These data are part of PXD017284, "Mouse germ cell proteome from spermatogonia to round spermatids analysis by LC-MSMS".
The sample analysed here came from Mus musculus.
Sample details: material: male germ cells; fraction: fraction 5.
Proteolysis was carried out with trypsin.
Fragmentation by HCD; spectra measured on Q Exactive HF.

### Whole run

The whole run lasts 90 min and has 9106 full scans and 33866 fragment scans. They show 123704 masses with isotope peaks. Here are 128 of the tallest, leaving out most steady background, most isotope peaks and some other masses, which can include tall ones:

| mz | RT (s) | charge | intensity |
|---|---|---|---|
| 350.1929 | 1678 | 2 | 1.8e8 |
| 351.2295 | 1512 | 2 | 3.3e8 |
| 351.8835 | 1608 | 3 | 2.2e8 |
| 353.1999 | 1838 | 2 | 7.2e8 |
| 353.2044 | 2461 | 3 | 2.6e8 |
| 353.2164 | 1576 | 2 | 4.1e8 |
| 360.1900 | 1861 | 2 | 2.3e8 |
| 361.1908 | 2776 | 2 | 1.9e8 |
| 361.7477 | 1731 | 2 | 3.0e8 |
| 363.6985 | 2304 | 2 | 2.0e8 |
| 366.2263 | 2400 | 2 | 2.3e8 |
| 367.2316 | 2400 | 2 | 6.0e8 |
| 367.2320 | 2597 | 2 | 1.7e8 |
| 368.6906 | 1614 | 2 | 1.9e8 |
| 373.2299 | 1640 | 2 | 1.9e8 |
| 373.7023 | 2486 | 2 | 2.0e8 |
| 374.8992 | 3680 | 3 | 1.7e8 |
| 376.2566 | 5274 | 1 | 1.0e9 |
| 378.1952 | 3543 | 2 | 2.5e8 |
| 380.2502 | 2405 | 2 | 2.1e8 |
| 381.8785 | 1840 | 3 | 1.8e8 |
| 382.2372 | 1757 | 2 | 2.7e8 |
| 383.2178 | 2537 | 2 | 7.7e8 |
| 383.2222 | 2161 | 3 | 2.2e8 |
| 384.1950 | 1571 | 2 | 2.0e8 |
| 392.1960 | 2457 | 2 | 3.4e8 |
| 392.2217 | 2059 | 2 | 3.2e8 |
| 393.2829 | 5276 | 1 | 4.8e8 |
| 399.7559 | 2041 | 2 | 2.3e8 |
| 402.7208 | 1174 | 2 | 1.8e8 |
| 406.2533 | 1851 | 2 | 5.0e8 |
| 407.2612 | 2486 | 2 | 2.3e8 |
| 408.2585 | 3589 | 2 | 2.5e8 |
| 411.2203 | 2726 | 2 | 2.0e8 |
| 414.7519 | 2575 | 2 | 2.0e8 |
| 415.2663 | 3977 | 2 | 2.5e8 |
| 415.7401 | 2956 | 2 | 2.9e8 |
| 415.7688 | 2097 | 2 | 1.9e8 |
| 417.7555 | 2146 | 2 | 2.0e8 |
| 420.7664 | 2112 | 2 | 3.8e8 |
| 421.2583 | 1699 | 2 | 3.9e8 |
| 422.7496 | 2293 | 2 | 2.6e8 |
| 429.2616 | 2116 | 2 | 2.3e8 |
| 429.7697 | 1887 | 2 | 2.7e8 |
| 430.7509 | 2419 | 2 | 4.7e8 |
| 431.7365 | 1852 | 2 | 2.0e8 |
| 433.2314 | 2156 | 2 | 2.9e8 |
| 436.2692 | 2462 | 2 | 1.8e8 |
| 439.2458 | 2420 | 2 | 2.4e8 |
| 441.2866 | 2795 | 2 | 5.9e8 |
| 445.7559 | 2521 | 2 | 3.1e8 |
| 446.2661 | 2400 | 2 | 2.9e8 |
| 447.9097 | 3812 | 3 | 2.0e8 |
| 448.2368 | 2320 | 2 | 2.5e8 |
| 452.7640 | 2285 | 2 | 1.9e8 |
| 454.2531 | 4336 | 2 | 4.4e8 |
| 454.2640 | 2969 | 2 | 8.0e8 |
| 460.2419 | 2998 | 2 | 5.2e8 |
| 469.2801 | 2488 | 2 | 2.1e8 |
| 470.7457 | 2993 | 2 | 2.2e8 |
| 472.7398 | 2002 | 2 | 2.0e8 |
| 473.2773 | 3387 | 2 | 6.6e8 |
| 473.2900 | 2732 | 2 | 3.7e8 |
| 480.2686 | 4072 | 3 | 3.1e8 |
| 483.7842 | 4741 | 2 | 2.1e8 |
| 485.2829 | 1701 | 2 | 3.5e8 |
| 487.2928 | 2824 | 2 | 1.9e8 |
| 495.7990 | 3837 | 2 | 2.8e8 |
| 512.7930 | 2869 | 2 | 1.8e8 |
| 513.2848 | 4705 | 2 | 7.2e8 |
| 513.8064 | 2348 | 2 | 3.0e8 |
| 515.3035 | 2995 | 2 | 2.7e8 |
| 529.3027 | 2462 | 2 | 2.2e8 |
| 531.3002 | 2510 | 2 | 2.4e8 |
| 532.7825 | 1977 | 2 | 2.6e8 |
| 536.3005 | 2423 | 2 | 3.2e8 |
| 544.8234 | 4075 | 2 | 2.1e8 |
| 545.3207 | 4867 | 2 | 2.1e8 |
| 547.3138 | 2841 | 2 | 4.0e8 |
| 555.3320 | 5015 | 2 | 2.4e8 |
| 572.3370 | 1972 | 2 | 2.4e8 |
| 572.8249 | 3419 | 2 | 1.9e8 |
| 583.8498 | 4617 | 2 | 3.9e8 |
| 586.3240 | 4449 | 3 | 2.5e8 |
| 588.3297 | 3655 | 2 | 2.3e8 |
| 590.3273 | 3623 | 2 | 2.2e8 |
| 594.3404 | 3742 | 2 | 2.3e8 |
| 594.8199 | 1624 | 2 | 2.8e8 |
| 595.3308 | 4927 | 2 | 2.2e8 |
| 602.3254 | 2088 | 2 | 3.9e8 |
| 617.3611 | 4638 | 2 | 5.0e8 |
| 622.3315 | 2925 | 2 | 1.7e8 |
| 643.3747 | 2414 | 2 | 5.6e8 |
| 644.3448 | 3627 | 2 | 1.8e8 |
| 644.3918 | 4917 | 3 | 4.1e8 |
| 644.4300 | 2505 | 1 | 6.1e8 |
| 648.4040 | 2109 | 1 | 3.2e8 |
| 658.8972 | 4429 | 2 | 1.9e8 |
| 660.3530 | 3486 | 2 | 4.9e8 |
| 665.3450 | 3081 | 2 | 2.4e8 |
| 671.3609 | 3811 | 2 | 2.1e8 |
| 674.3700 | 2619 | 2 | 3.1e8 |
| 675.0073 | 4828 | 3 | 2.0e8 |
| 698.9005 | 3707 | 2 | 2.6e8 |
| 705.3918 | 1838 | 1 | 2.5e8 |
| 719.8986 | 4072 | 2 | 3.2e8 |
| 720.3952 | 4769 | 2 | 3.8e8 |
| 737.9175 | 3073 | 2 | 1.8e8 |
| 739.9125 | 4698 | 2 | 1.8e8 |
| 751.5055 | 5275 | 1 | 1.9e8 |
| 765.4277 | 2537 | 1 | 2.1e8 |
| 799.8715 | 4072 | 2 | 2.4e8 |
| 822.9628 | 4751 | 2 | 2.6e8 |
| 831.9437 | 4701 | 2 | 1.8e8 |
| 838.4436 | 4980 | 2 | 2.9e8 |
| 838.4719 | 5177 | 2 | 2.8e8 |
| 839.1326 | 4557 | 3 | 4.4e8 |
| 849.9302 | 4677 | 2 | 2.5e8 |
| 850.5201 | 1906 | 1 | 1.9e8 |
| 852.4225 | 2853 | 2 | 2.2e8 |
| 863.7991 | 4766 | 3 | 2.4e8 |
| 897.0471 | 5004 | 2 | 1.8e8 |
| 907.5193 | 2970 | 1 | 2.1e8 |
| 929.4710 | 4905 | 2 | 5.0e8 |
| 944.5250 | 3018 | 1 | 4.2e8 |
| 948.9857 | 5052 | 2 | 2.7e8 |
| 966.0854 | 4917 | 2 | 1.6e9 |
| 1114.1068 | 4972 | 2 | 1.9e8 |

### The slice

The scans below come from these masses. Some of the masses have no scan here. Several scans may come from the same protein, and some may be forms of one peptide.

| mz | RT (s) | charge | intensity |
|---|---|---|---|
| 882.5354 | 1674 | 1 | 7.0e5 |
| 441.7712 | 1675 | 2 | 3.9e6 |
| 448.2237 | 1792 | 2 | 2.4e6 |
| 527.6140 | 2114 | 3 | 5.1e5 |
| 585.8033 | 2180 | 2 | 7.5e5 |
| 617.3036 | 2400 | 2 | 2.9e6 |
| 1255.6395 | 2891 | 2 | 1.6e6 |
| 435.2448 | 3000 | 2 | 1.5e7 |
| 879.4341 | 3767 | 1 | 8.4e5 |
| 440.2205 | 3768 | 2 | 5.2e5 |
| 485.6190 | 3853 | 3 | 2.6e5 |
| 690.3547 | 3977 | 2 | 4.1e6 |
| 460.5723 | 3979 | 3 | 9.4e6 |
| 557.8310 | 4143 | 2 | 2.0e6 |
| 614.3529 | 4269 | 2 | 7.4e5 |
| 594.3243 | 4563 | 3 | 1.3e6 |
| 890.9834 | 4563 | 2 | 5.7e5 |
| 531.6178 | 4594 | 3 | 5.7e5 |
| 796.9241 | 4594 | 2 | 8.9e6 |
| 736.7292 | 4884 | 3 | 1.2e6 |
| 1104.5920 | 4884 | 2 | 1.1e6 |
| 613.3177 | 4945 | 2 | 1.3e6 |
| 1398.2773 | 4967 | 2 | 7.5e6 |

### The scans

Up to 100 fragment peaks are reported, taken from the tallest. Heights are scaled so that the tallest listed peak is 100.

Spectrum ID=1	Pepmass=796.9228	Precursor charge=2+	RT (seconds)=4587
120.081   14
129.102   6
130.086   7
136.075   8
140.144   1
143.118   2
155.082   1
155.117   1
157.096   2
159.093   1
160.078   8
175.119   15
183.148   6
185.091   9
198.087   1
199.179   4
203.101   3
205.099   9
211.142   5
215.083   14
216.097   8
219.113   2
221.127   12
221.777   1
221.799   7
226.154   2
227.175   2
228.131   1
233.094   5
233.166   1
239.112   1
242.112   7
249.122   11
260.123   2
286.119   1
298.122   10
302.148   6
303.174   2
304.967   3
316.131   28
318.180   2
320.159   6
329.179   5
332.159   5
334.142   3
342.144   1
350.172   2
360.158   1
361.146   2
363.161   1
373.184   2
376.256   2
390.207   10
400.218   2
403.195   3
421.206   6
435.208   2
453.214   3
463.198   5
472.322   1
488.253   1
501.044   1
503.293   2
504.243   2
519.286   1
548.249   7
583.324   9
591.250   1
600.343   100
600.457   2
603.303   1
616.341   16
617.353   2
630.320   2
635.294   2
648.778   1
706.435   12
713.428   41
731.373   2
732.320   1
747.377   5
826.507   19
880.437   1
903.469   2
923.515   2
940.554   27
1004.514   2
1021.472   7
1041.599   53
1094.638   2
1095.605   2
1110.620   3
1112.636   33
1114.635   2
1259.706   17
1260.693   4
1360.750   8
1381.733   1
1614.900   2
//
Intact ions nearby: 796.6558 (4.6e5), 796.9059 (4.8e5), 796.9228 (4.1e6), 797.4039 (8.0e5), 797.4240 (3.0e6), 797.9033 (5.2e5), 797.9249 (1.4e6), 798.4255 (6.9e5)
First choice: MTTFATNLLPLSQR (99%)
Protein: Serine/threonine-protein kinase ATR (Atr, Q9JKK8)
Fragment assignments:
  600.343 y5
  1041.599 y9
  713.428 y6
  1112.636 y10
  316.131 b3-H2O
  940.554 y8
  826.507 y7
  1259.706 y11
  175.119 y1
  215.083 b2-H2O
  120.081 immonium F
  221.127 TF-CO internal
  249.122 TF internal
  390.207 y3
  583.324 y5-NH3
  205.099 a2
  185.091 TT-H2O internal
  1360.750 y12
  216.097 TN internal
  320.159 TFA internal
  183.148 LP-CO internal
  421.206 TTFA internal
  302.148 TFA-H2O internal
  211.142 LP internal
  233.094 b2
  329.179 TNL internal
  463.198 b4-H2O
  199.179 LL-CO internal
  334.142 b3
  203.101 TT internal
  373.184 y3-NH3
  923.515 y8-NH3
  227.175 LL internal
  303.174 y2
  1095.605 y10-NH3
  503.293 y4
  219.113 FA internal
  400.218 ATNL internal
  1094.638 y10-H2O
  198.087 TN-H2O internal
  228.131 NL internal

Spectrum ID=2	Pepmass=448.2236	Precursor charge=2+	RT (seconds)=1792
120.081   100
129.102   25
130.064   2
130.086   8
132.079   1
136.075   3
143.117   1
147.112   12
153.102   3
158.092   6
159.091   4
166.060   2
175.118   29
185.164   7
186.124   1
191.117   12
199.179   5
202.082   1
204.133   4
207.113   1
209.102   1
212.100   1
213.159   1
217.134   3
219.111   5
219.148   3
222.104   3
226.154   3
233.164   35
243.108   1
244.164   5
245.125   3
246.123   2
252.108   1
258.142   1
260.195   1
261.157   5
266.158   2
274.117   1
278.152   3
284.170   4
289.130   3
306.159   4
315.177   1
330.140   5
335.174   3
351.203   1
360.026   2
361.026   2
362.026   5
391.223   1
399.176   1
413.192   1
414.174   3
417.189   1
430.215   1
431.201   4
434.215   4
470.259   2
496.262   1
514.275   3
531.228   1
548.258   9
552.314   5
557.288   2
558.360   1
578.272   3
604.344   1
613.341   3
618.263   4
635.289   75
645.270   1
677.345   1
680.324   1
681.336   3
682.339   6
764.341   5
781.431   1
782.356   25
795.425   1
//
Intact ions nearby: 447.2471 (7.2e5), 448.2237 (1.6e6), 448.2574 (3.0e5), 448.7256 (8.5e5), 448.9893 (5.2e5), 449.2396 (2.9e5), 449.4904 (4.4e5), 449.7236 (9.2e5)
First choice: LFSNQMR (99%)
Protein: LisH domain-containing protein ARMC9 (Armc9, Q9D2I5)
Fragment assignments:
  120.081 immonium F
  635.289 y5
  233.164 a2
  175.118 y1
  782.356 y6
  548.258 y4
  158.092 y1-NH3
  330.140 SNQ internal
  764.341 y6-H2O
  261.157 b2
  434.215 y3
  618.263 y5-NH3
  306.159 y2
  289.130 y2-NH3
  243.108 NQ internal
  202.082 SN internal
  417.189 y3-NH3
  531.228 y4-NH3

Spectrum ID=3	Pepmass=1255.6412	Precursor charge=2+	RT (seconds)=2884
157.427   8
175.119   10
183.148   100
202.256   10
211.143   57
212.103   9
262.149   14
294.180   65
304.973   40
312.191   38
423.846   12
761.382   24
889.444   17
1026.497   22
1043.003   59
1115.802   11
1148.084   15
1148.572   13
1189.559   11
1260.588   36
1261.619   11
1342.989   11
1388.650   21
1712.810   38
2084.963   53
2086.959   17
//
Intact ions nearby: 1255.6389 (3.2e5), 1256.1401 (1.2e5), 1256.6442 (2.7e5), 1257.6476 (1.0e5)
First choice: LTPIPSTSPNLQAYHQGNTQVSR via the M+1 peak (99%)
Protein: Exopolyphosphatase PRUNE1 (Prune1, Q8BIW1)
Fragment assignments:
  183.148 PI-CO internal
  294.180 b3-H2O
  1043.003 y19++
  211.143 PI internal
  2084.963 y19
  1712.810 y15
  312.191 b3
  1260.588 y11
  761.382 y7
  1026.497 y9
  1388.650 y12
  889.444 y8
  1148.084 y21++
  262.149 y2
  1189.559 y10
  175.119 y1
  212.103 PN internal

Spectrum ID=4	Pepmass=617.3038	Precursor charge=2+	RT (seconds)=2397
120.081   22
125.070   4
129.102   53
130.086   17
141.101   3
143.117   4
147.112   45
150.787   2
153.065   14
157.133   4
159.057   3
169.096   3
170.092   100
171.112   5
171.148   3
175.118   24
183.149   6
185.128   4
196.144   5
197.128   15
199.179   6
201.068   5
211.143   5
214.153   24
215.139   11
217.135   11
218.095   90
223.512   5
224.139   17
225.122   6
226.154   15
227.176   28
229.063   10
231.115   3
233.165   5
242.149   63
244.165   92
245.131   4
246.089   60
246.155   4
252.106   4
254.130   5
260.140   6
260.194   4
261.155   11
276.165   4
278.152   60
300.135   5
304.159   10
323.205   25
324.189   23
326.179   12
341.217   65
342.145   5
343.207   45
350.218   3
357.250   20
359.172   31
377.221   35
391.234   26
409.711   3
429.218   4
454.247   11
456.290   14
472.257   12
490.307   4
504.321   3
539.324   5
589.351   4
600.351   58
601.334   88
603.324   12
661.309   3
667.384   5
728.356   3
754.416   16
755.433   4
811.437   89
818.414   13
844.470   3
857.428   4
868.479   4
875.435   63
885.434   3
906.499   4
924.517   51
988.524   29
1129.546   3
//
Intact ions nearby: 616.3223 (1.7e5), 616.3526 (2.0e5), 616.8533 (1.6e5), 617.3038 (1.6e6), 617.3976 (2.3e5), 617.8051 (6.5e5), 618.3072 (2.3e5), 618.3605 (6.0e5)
First choice: NMLGSQM(ox)LPAR (99%)
Protein: WD repeat-containing protein 18 (Wdr18, Q4VBE8)
Fragment assignments:
  218.095 a2
  811.437 y8-CH4SO
  875.435 y8
  246.089 b2
  924.517 y9-CH4SO
  343.207 y3
  359.172 b3
  988.524 y9
  175.118 y1
  754.416 y7-CH4SO
  456.290 y4
  818.414 y7
  603.324 y5
  326.179 y3-NH3
  229.063 b2-NH3
  667.384 y6-CH4SO
  539.324 y5-CH4SO
  342.145 b3-NH3
  429.218 y8-H2O++
  246.155 y2
  857.428 y8-H2O
  409.711 y7++

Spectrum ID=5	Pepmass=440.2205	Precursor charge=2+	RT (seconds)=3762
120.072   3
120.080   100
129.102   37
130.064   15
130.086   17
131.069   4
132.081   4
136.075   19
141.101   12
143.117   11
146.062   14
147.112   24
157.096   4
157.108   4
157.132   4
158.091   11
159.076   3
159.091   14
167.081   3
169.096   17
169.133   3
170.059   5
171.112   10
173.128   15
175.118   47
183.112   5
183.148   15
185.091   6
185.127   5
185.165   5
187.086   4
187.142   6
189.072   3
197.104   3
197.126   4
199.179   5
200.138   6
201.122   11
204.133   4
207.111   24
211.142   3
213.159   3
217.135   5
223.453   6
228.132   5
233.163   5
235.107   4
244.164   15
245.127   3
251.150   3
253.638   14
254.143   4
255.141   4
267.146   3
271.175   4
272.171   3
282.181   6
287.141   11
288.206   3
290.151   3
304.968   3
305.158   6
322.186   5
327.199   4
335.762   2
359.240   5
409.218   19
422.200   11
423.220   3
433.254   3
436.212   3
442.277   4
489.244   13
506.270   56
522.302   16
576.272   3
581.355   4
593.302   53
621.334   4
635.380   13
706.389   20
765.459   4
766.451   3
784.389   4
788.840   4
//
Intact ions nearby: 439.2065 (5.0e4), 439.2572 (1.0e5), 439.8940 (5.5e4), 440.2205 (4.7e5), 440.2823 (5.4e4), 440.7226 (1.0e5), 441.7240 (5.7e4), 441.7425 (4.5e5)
First choice: (ac)-MISPSFR (95%)
Protein: Dehydrogenase/reductase SDR family member 7B (Dhrs7b, Q99J47) (or a close relative)
Fragment assignments:
  120.080 immonium F
  506.270 y4
  593.302 y5
  175.118 y1
  207.111 SF-CO internal
  706.389 y6
  409.218 y3
  173.128 IS-CO internal
  146.062 a1
  253.638 y4++
  489.244 y4-NH3
  201.122 IS internal
  158.091 y1-NH3
  287.141 b2
  185.091 SP internal
  305.158 y2-NH3
  322.186 y2
  183.112 IS-H2O internal
  235.107 SF internal
  157.096 SP-CO internal
  157.108 y1-H2O
  576.272 y5-NH3
  167.081 SP-H2O internal
  245.127 y4-NH3++

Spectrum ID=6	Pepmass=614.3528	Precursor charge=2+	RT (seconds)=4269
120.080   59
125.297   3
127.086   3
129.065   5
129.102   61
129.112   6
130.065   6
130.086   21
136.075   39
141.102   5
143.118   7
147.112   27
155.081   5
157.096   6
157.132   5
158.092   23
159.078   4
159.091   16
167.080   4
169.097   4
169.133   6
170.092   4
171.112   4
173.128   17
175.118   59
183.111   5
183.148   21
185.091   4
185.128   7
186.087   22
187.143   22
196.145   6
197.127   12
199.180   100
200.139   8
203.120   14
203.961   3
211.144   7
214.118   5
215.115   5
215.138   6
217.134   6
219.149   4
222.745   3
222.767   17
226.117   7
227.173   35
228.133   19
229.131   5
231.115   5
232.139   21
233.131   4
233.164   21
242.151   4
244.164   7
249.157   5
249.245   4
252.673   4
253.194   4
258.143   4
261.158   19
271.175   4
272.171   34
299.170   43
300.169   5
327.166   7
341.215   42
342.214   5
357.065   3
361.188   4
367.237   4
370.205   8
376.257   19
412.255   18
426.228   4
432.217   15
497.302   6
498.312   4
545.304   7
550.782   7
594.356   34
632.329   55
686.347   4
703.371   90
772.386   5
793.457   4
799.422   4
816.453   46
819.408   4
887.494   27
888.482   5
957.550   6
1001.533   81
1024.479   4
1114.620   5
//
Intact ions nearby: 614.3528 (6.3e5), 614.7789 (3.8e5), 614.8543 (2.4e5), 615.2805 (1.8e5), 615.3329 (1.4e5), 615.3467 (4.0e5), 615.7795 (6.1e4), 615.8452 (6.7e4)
First choice: LINALASLAEGR (99%)
Protein: LisH domain-containing protein ARMC9 (Armc9, Q9D2I5)
Fragment assignments:
  199.180 a2
  703.371 y7
  1001.533 y10
  175.118 y1
  632.329 y6
  816.453 y8
  299.170 INA internal
  341.215 b3
  227.173 b2
  887.494 y9
  158.092 y1-NH3
  186.087 NA internal
  232.139 y2
  228.133 IN internal
  412.255 b4
  432.217 y4
  200.139 IN-CO internal
  370.205 NALA internal
  545.304 y5
  185.128 AL internal
  129.112 immonium R
  157.132 AL-CO internal
  215.115 y2-NH3
  1114.620 y11
  799.422 y8-NH3
  686.347 y7-NH3
  361.188 y3

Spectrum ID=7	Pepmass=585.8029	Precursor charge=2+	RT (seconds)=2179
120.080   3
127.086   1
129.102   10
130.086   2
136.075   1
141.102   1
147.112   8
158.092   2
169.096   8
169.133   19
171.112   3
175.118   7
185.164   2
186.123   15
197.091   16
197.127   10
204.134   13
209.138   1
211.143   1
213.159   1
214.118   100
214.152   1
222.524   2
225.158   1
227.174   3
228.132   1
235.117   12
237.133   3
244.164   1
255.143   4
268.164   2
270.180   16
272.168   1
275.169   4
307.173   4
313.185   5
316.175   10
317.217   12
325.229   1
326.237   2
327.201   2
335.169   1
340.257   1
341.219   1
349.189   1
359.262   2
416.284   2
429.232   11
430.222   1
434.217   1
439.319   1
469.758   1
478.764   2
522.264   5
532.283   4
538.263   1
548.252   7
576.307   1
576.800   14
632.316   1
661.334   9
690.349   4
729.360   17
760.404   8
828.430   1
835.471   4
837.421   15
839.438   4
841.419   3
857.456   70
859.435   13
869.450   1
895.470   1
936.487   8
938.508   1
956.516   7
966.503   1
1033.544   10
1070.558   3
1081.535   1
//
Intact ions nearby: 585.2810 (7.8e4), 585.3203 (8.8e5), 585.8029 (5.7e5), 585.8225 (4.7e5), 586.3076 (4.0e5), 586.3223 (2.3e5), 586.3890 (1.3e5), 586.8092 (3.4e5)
First choice: HPVFGTPYPR (99%)
Protein: Arginine-glutamic acid dipeptide repeats protein (Rere, Q80TZ9)
Fragment assignments:
  837.421 y7
  576.800 prec-H2O++
  235.117 b2
  316.175 b3-H2O
  1033.544 y9
  936.487 y8
  175.118 y1
  255.143 y2-NH3
  690.349 y6
  532.283 y4
  120.080 immonium F
  158.092 y1-NH3
  272.168 y2
  136.075 immonium Y

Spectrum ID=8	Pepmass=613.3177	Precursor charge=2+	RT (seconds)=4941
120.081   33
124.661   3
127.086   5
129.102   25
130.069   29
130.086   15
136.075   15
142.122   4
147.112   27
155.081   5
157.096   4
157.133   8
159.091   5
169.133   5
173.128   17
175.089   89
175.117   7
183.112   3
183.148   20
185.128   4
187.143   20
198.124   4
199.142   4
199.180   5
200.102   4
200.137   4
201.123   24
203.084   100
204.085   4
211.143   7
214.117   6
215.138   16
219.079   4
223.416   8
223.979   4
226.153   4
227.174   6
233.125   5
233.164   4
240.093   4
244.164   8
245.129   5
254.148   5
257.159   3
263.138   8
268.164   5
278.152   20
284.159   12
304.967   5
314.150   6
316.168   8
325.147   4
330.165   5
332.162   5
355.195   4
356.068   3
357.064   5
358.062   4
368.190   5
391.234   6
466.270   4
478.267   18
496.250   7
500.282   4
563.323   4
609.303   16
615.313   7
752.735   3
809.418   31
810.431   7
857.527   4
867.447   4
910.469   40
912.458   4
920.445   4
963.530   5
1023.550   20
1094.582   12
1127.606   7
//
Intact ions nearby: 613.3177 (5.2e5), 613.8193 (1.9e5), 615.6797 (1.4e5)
First choice: MALTSLMSLMK (99%)
Protein: Serine/threonine-protein kinase ATR (Atr, Q9JKK8)
Fragment assignments:
  203.084 b2
  175.089 a2
  910.469 y8
  809.418 y7
  147.112 y1
  129.102 y1-H2O
  201.123 SL internal
  278.152 y2
  1023.550 y9
  187.143 LT-CO internal
  478.267 y4
  173.128 SL-CO internal
  609.303 y5
  215.138 LT internal
  130.086 y1-NH3
  1094.582 y10
  157.133 AL-CO internal
  316.168 b3
  391.234 y3
  314.150 SLM-H2O internal
  332.162 SLM internal
  245.129 LM internal
  219.079 MS internal
  185.128 AL internal
  204.085 b2 isotope
  183.112 SL-H2O internal

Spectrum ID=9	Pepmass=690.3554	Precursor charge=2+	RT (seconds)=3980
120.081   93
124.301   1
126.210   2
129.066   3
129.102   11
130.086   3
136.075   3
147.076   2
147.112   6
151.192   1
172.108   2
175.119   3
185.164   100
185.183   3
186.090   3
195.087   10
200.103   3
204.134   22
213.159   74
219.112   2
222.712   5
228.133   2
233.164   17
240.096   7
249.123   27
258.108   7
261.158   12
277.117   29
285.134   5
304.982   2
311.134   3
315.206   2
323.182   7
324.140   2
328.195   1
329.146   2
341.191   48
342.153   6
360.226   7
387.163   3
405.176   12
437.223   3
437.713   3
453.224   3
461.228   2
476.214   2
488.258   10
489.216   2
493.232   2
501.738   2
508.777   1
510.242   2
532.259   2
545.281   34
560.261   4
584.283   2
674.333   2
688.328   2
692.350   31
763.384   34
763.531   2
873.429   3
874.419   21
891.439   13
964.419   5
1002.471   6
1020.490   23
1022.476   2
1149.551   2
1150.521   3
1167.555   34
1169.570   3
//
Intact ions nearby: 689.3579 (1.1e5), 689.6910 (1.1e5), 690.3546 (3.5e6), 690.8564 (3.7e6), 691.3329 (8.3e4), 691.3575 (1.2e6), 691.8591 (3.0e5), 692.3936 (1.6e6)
First choice: VLFEQAFGFHGK (99%)
Protein: REST corepressor 2 (Rcor2, Q8C796)
Fragment assignments:
  185.164 a2
  120.081 immonium F
  213.159 b2
  341.191 y3
  1167.555 y10
  545.281 y5
  763.384 y7
  692.350 y6
  277.117 FE internal
  249.123 FE-CO internal
  1020.490 y9
  204.134 y2
  874.419 y8-NH3
  233.164 LF-CO internal
  891.439 y8
  405.176 FEQ internal
  261.158 LF internal
  129.102 y1-H2O
  488.258 y4
  195.087 HG internal
  360.226 b3
  323.182 y3-H2O
  240.096 EQ-H2O internal
  258.108 EQ internal
  147.112 y1
  1002.471 y9-H2O
  342.153 GFH internal
  285.134 FH internal
  437.713 y8-NH3++
  1150.521 y10-NH3
  130.086 y1-NH3
  311.134 EQA-H2O internal
  200.103 QA internal
  387.163 FEQ-H2O internal
  1149.551 y10-H2O
  476.214 FEQA internal
  329.146 EQA internal
  584.283 y10++
  501.738 y9-H2O++
  172.108 QA-CO internal
  219.112 AF internal

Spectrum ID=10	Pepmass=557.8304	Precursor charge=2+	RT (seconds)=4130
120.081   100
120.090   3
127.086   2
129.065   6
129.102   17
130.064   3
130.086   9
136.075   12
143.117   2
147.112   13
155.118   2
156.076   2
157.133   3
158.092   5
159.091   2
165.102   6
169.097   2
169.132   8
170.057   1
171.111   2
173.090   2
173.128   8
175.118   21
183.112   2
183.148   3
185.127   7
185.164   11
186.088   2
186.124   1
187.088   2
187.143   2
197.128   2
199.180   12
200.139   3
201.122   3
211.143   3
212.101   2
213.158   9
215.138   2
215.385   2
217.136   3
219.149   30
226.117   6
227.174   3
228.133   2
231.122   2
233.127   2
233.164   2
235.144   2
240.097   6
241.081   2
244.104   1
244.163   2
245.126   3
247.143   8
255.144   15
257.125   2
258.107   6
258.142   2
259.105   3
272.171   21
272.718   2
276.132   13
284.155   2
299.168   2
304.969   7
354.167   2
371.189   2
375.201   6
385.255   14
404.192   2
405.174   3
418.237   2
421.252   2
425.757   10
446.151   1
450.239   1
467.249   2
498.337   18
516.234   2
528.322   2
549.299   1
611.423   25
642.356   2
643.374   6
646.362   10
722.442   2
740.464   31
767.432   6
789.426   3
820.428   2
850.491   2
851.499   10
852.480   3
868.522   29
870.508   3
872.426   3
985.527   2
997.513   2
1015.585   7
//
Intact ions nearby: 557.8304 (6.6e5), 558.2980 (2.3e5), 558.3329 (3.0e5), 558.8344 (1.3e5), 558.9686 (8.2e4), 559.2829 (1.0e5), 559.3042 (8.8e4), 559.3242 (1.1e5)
First choice: VFQELLLPR (99%)
Protein: Serine/threonine-protein kinase ATR (Atr, Q9JKK8)
Fragment assignments:
  120.081 immonium F
  740.464 y6
  219.149 a2
  868.522 y7
  611.423 y5
  272.171 y2
  175.118 y1
  498.337 y4
  255.144 y2-NH3
  385.255 y3
  276.132 FQ internal
  199.180 LL-CO internal
  851.499 y7-NH3
  425.757 y7-H2O++
  247.143 b2
  1015.585 y8
  258.107 QE internal
  240.097 QE-H2O internal
  375.201 b3
  158.092 y1-NH3
  405.174 FQE internal
  227.174 LL internal
  183.148 LP-CO internal
  211.143 LP internal
  371.189 QEL internal

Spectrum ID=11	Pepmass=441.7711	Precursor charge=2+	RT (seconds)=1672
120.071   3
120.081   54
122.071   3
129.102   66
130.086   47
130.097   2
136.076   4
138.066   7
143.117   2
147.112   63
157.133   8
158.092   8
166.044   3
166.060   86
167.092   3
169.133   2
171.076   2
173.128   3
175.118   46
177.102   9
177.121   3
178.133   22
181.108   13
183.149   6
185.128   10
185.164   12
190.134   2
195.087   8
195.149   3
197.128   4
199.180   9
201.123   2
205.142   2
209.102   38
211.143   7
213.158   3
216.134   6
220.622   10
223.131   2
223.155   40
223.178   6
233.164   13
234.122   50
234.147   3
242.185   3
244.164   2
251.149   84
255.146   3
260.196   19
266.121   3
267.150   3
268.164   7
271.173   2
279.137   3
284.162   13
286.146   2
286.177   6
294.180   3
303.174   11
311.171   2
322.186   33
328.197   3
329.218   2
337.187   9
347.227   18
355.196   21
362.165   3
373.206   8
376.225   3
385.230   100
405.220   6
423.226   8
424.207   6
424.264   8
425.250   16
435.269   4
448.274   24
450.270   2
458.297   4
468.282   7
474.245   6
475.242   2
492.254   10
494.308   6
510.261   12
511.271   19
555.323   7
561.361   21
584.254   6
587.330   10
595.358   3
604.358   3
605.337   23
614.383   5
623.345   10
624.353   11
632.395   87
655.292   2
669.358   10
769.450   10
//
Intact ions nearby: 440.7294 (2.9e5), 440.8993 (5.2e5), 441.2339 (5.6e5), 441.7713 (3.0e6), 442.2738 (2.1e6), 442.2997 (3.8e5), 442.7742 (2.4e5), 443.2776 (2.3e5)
First choice: IHALTSLK (99%)
Protein: Serine/threonine-protein kinase ATR (Atr, Q9JKK8)
Fragment assignments:
  385.230 y7++
  632.395 y6
  251.149 b2
  129.102 y1-H2O
  147.112 y1
  130.086 y1-NH3
  223.155 a2
  209.102 HA internal
  322.186 b3
  448.274 y4
  605.337 b6-H2O
  561.361 y5
  260.196 y2
  347.227 y3
  181.108 HA-CO internal
  303.174 b6-H2O++
  185.128 AL internal
  769.450 y7
  623.345 b6
  157.133 AL-CO internal
  373.206 ALTS internal
  614.383 y6-H2O
  435.269 b4
  242.185 y2-H2O
  173.128 SL-CO internal
  376.225 y7-H2O++
  329.218 y3-H2O
  201.123 SL internal

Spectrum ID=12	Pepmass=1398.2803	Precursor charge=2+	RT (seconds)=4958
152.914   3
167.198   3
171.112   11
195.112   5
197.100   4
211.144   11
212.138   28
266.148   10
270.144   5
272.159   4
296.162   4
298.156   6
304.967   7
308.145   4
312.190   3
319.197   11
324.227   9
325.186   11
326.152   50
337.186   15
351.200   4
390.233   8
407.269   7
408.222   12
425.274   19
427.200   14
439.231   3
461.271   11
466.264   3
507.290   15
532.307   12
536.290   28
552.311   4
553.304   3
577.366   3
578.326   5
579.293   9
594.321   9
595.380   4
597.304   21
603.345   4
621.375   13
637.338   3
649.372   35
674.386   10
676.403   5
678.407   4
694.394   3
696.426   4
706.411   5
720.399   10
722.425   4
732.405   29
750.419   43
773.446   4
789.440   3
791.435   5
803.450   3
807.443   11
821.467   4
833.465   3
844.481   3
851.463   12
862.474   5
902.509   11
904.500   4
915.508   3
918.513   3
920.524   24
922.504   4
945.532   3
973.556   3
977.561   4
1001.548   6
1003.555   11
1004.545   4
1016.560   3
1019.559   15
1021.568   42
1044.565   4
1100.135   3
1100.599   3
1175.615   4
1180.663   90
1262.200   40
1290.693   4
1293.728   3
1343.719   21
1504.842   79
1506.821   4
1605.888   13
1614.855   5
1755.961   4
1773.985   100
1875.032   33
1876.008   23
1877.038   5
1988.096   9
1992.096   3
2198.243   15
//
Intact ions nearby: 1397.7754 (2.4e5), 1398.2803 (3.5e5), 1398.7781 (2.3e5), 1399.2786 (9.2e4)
First choice: AVTPPMPLLTPATPGGLPPAAAVAAAAATAK via the M+1 peak (90%)
Protein: Poly(U)-binding-splicing factor PUF60 (Puf60, Q3UEB3)
Fragment assignments:
  1773.985 y21
  1180.663 y14
  1504.842 y18
  326.152 PPM internal
  1021.568 b10
  1262.200 y28++
  649.372 PPMPLL internal
  1875.032 y22
  536.290 PPMPL internal
  920.524 b9
  597.304 b6
  425.274 PLLT internal
  507.290 PPAAAV internal
  2198.243 y25
  337.186 PPAA internal
  427.200 TPPM internal
  1605.888 y19
  532.307 y6
  408.222 PPAAA internal
  461.271 y5
  807.443 b8
  319.197 y3
  902.509 b9-H2O
  325.186 PGGL internal
  1003.555 b10-H2O
  211.144 PL internal
  171.112 b2
  674.386 y8
  266.148 PPA internal
  324.227 PLL internal
  1988.096 y23
  579.293 b6-H2O
  390.233 y4
  270.144 TPA internal
  195.112 PP internal
  773.446 y9
  351.200 b4-H2O
  603.345 y7
  296.162 TPP internal
  272.159 b3
  1755.961 y21-H2O
  1290.693 b13
  844.481 y10
  1293.728 y15
  915.508 y11
  803.450 y19++
  466.264 b5
  789.440 b8-H2O
  312.190 LTP internal
  1100.599 b11-H2O

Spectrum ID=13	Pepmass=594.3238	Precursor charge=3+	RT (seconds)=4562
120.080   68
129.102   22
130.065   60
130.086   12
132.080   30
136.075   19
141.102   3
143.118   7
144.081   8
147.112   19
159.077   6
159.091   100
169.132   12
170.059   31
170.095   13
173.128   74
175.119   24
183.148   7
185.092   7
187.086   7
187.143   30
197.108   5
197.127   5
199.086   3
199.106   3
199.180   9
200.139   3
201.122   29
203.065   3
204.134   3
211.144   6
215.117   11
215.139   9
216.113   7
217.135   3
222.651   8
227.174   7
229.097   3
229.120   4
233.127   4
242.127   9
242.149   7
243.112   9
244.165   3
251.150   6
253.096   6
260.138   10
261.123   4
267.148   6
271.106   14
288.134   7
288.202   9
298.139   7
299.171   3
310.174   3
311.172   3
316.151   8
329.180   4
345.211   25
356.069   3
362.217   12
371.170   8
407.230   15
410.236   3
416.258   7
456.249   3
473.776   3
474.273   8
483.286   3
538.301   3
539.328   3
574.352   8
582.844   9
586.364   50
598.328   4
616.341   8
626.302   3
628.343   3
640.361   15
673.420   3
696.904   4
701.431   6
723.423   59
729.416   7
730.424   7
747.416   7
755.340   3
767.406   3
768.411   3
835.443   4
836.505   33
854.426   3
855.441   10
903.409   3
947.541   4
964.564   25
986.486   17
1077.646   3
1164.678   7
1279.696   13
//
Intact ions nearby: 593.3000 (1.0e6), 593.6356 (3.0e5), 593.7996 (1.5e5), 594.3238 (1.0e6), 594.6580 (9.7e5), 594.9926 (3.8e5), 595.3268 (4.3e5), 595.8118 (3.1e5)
First choice: WTTLN(deam)SLQLHGLQLR (99%)
Protein: RNA cytosine C(5)-methyltransferase NSUN2 (Nsun2, Q1HFZ0)
Fragment assignments:
  159.091 immonium W
  723.423 y6
  586.364 y5
  836.505 y7
  964.564 y8
  175.119 y1
  640.361 y11++
  1279.696 y11
  362.217 y6++
  260.138 a2
  288.202 y2
  582.844 y10++
  474.273 y8-NH3++
  371.170 b3-H2O
  316.151 LN(deam)S internal
  288.134 b2
  298.139 LN(deam)S-H2O internal
  747.416 y13++
  416.258 y3
  1164.678 y10
  947.541 y8-NH3
  329.180 SLQ internal
  696.904 y12++
  1077.646 y9
  539.328 y9++
  299.171 GLQ internal
  311.172 SLQ-H2O internal

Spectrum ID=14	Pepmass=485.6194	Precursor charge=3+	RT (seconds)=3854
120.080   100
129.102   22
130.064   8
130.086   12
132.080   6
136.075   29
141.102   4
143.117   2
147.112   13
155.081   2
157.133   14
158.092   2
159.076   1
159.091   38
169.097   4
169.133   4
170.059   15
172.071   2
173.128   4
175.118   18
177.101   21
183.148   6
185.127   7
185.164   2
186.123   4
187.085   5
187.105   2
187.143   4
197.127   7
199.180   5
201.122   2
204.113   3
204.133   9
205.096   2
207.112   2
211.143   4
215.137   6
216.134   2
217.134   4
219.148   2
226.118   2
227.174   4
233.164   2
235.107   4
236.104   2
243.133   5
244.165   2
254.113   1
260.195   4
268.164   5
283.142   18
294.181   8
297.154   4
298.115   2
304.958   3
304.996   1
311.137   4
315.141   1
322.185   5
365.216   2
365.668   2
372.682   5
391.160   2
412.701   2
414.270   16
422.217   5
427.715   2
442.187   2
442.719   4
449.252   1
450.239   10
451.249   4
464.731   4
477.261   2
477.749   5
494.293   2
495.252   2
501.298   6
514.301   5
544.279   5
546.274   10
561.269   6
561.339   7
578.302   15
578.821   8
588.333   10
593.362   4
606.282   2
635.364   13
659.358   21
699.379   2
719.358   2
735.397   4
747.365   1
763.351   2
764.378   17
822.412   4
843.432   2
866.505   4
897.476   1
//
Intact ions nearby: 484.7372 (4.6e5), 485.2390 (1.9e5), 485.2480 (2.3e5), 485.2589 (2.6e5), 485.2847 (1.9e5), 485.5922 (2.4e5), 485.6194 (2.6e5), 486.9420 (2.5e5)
First choice: unassigned

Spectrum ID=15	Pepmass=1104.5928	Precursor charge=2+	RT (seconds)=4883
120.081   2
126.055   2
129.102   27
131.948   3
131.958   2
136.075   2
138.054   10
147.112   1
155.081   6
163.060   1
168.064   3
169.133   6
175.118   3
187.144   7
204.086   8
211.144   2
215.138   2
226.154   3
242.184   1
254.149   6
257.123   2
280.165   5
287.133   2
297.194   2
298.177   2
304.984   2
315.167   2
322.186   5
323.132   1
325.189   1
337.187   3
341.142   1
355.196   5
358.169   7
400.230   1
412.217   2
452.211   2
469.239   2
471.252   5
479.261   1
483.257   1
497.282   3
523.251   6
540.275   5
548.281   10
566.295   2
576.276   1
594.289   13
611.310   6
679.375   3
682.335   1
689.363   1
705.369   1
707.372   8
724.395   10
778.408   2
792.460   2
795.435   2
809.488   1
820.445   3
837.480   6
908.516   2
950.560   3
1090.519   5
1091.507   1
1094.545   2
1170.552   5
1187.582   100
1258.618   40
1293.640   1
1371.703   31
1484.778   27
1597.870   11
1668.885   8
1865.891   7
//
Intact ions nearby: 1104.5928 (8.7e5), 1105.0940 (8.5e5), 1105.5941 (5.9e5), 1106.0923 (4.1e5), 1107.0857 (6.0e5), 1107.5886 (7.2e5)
First choice: GPVTNAAIILAPPSMLNPEFR (99%)
Protein: WD repeat-containing protein 18 (Wdr18, Q4VBE8)
Fragment assignments:
  1187.582 y10
  1258.618 y11
  1371.703 y12
  1484.778 y13
  594.289 y10++
  1597.870 y14
  548.281 y4
  724.395 b8
  707.372 b8-NH3
  358.169 TNAA internal
  254.149 b3
  611.310 b7
  523.251 b6-NH3
  837.480 b9
  155.081 b2
  322.186 y2
  540.275 b6
  355.196 b4
  1170.552 y10-NH3
  280.165 PVT-H2O internal
  337.187 b4-H2O
  820.445 b9-NH3
  950.560 b10
  175.118 y1
  226.154 a3
  120.081 immonium F
  257.123 NAA internal
  287.133 TNA internal
  412.217 PVTN internal
  452.211 b5-NH3
  298.177 PVT internal
  469.239 b5
  315.167 VTN internal
  341.142 NPE internal
  809.488 a9
  323.132 NPE-H2O internal
  483.257 PVTNA internal

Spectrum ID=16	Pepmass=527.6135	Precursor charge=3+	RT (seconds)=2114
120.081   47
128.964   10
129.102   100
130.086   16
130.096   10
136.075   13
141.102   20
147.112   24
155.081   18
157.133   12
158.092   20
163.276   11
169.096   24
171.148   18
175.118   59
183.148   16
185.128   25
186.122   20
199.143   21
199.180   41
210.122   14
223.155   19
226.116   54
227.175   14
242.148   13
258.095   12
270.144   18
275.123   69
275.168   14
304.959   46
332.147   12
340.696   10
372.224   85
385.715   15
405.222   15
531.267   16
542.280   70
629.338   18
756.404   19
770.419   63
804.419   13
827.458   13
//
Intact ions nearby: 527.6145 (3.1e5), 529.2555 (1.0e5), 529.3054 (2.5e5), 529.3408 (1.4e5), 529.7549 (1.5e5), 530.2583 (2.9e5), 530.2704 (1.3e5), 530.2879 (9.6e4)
First choice: HHGPIPATPGMLPQK (99%)
Protein: Cyclin-T2 (Ccnt2, Q7TQK0)
Fragment assignments:
  129.102 y1-H2O
  372.224 y3
  542.280 b5
  275.123 b2
  770.419 y7
  147.112 y1
  270.144 PAT internal
  130.086 y1-NH3
  385.715 y7++
  405.222 HGPI internal
  275.168 y2
  332.147 b3

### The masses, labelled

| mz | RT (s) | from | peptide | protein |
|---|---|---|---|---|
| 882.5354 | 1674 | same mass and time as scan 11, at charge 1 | IHALTSLK | Atr |
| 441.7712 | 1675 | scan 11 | IHALTSLK | Atr |
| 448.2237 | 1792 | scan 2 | LFSNQMR | Armc9 |
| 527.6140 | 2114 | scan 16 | HHGPIPATPGMLPQK | Ccnt2 |
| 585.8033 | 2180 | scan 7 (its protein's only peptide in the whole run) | HPVFGTPYPR | Rere (rests on one peptide) |
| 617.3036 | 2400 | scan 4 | NMLGSQM(ox)LPAR | Wdr18 |
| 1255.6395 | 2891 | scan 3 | LTPIPSTSPNLQAYHQGNTQVSR via the M+1 peak | Prune1 |
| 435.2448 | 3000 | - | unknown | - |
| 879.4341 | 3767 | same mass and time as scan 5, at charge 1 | (ac)-MISPSFR | Dhrs7b (or a close relative) |
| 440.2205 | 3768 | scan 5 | (ac)-MISPSFR | Dhrs7b (or a close relative) |
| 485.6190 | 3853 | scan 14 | unknown | - |
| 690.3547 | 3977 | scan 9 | VLFEQAFGFHGK | Rcor2 |
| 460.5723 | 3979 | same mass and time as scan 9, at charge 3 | VLFEQAFGFHGK | Rcor2 |
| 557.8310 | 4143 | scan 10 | VFQELLLPR | Atr |
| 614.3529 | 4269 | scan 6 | LINALASLAEGR | Armc9 |
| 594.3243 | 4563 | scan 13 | WTTLN(deam)SLQLHGLQLR | Nsun2 |
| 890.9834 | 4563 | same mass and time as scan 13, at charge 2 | WTTLN(deam)SLQLHGLQLR | Nsun2 |
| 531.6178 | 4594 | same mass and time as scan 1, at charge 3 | MTTFATNLLPLSQR | Atr |
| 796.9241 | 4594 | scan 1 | MTTFATNLLPLSQR | Atr |
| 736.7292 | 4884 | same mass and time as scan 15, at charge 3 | GPVTNAAIILAPPSMLNPEFR | Wdr18 |
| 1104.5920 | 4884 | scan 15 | GPVTNAAIILAPPSMLNPEFR | Wdr18 |
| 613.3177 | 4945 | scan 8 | MALTSLMSLMK | Atr |
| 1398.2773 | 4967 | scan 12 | AVTPPMPLLTPATPGGLPPAAAVAAAAATAK via the M+1 peak | Puf60 |

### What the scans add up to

- Scans 1, 8, 10 and 11: 4 peptides of Serine/threonine-protein kinase ATR (Atr, Q9JKK8). These scans cover residues 613-626, 1150-1160, 1301-1308 and 2414-2422 of its 2635 residues.
- Scans 2 and 6: 2 peptides of LisH domain-containing protein ARMC9 (Armc9, Q9D2I5). These scans cover residues 274-280 and 395-406 of its 817 residues.
- Scans 4 and 15: 2 peptides of WD repeat-containing protein 18 (Wdr18, Q4VBE8). These scans cover residues 311-331 and 390-400 of its 431 residues.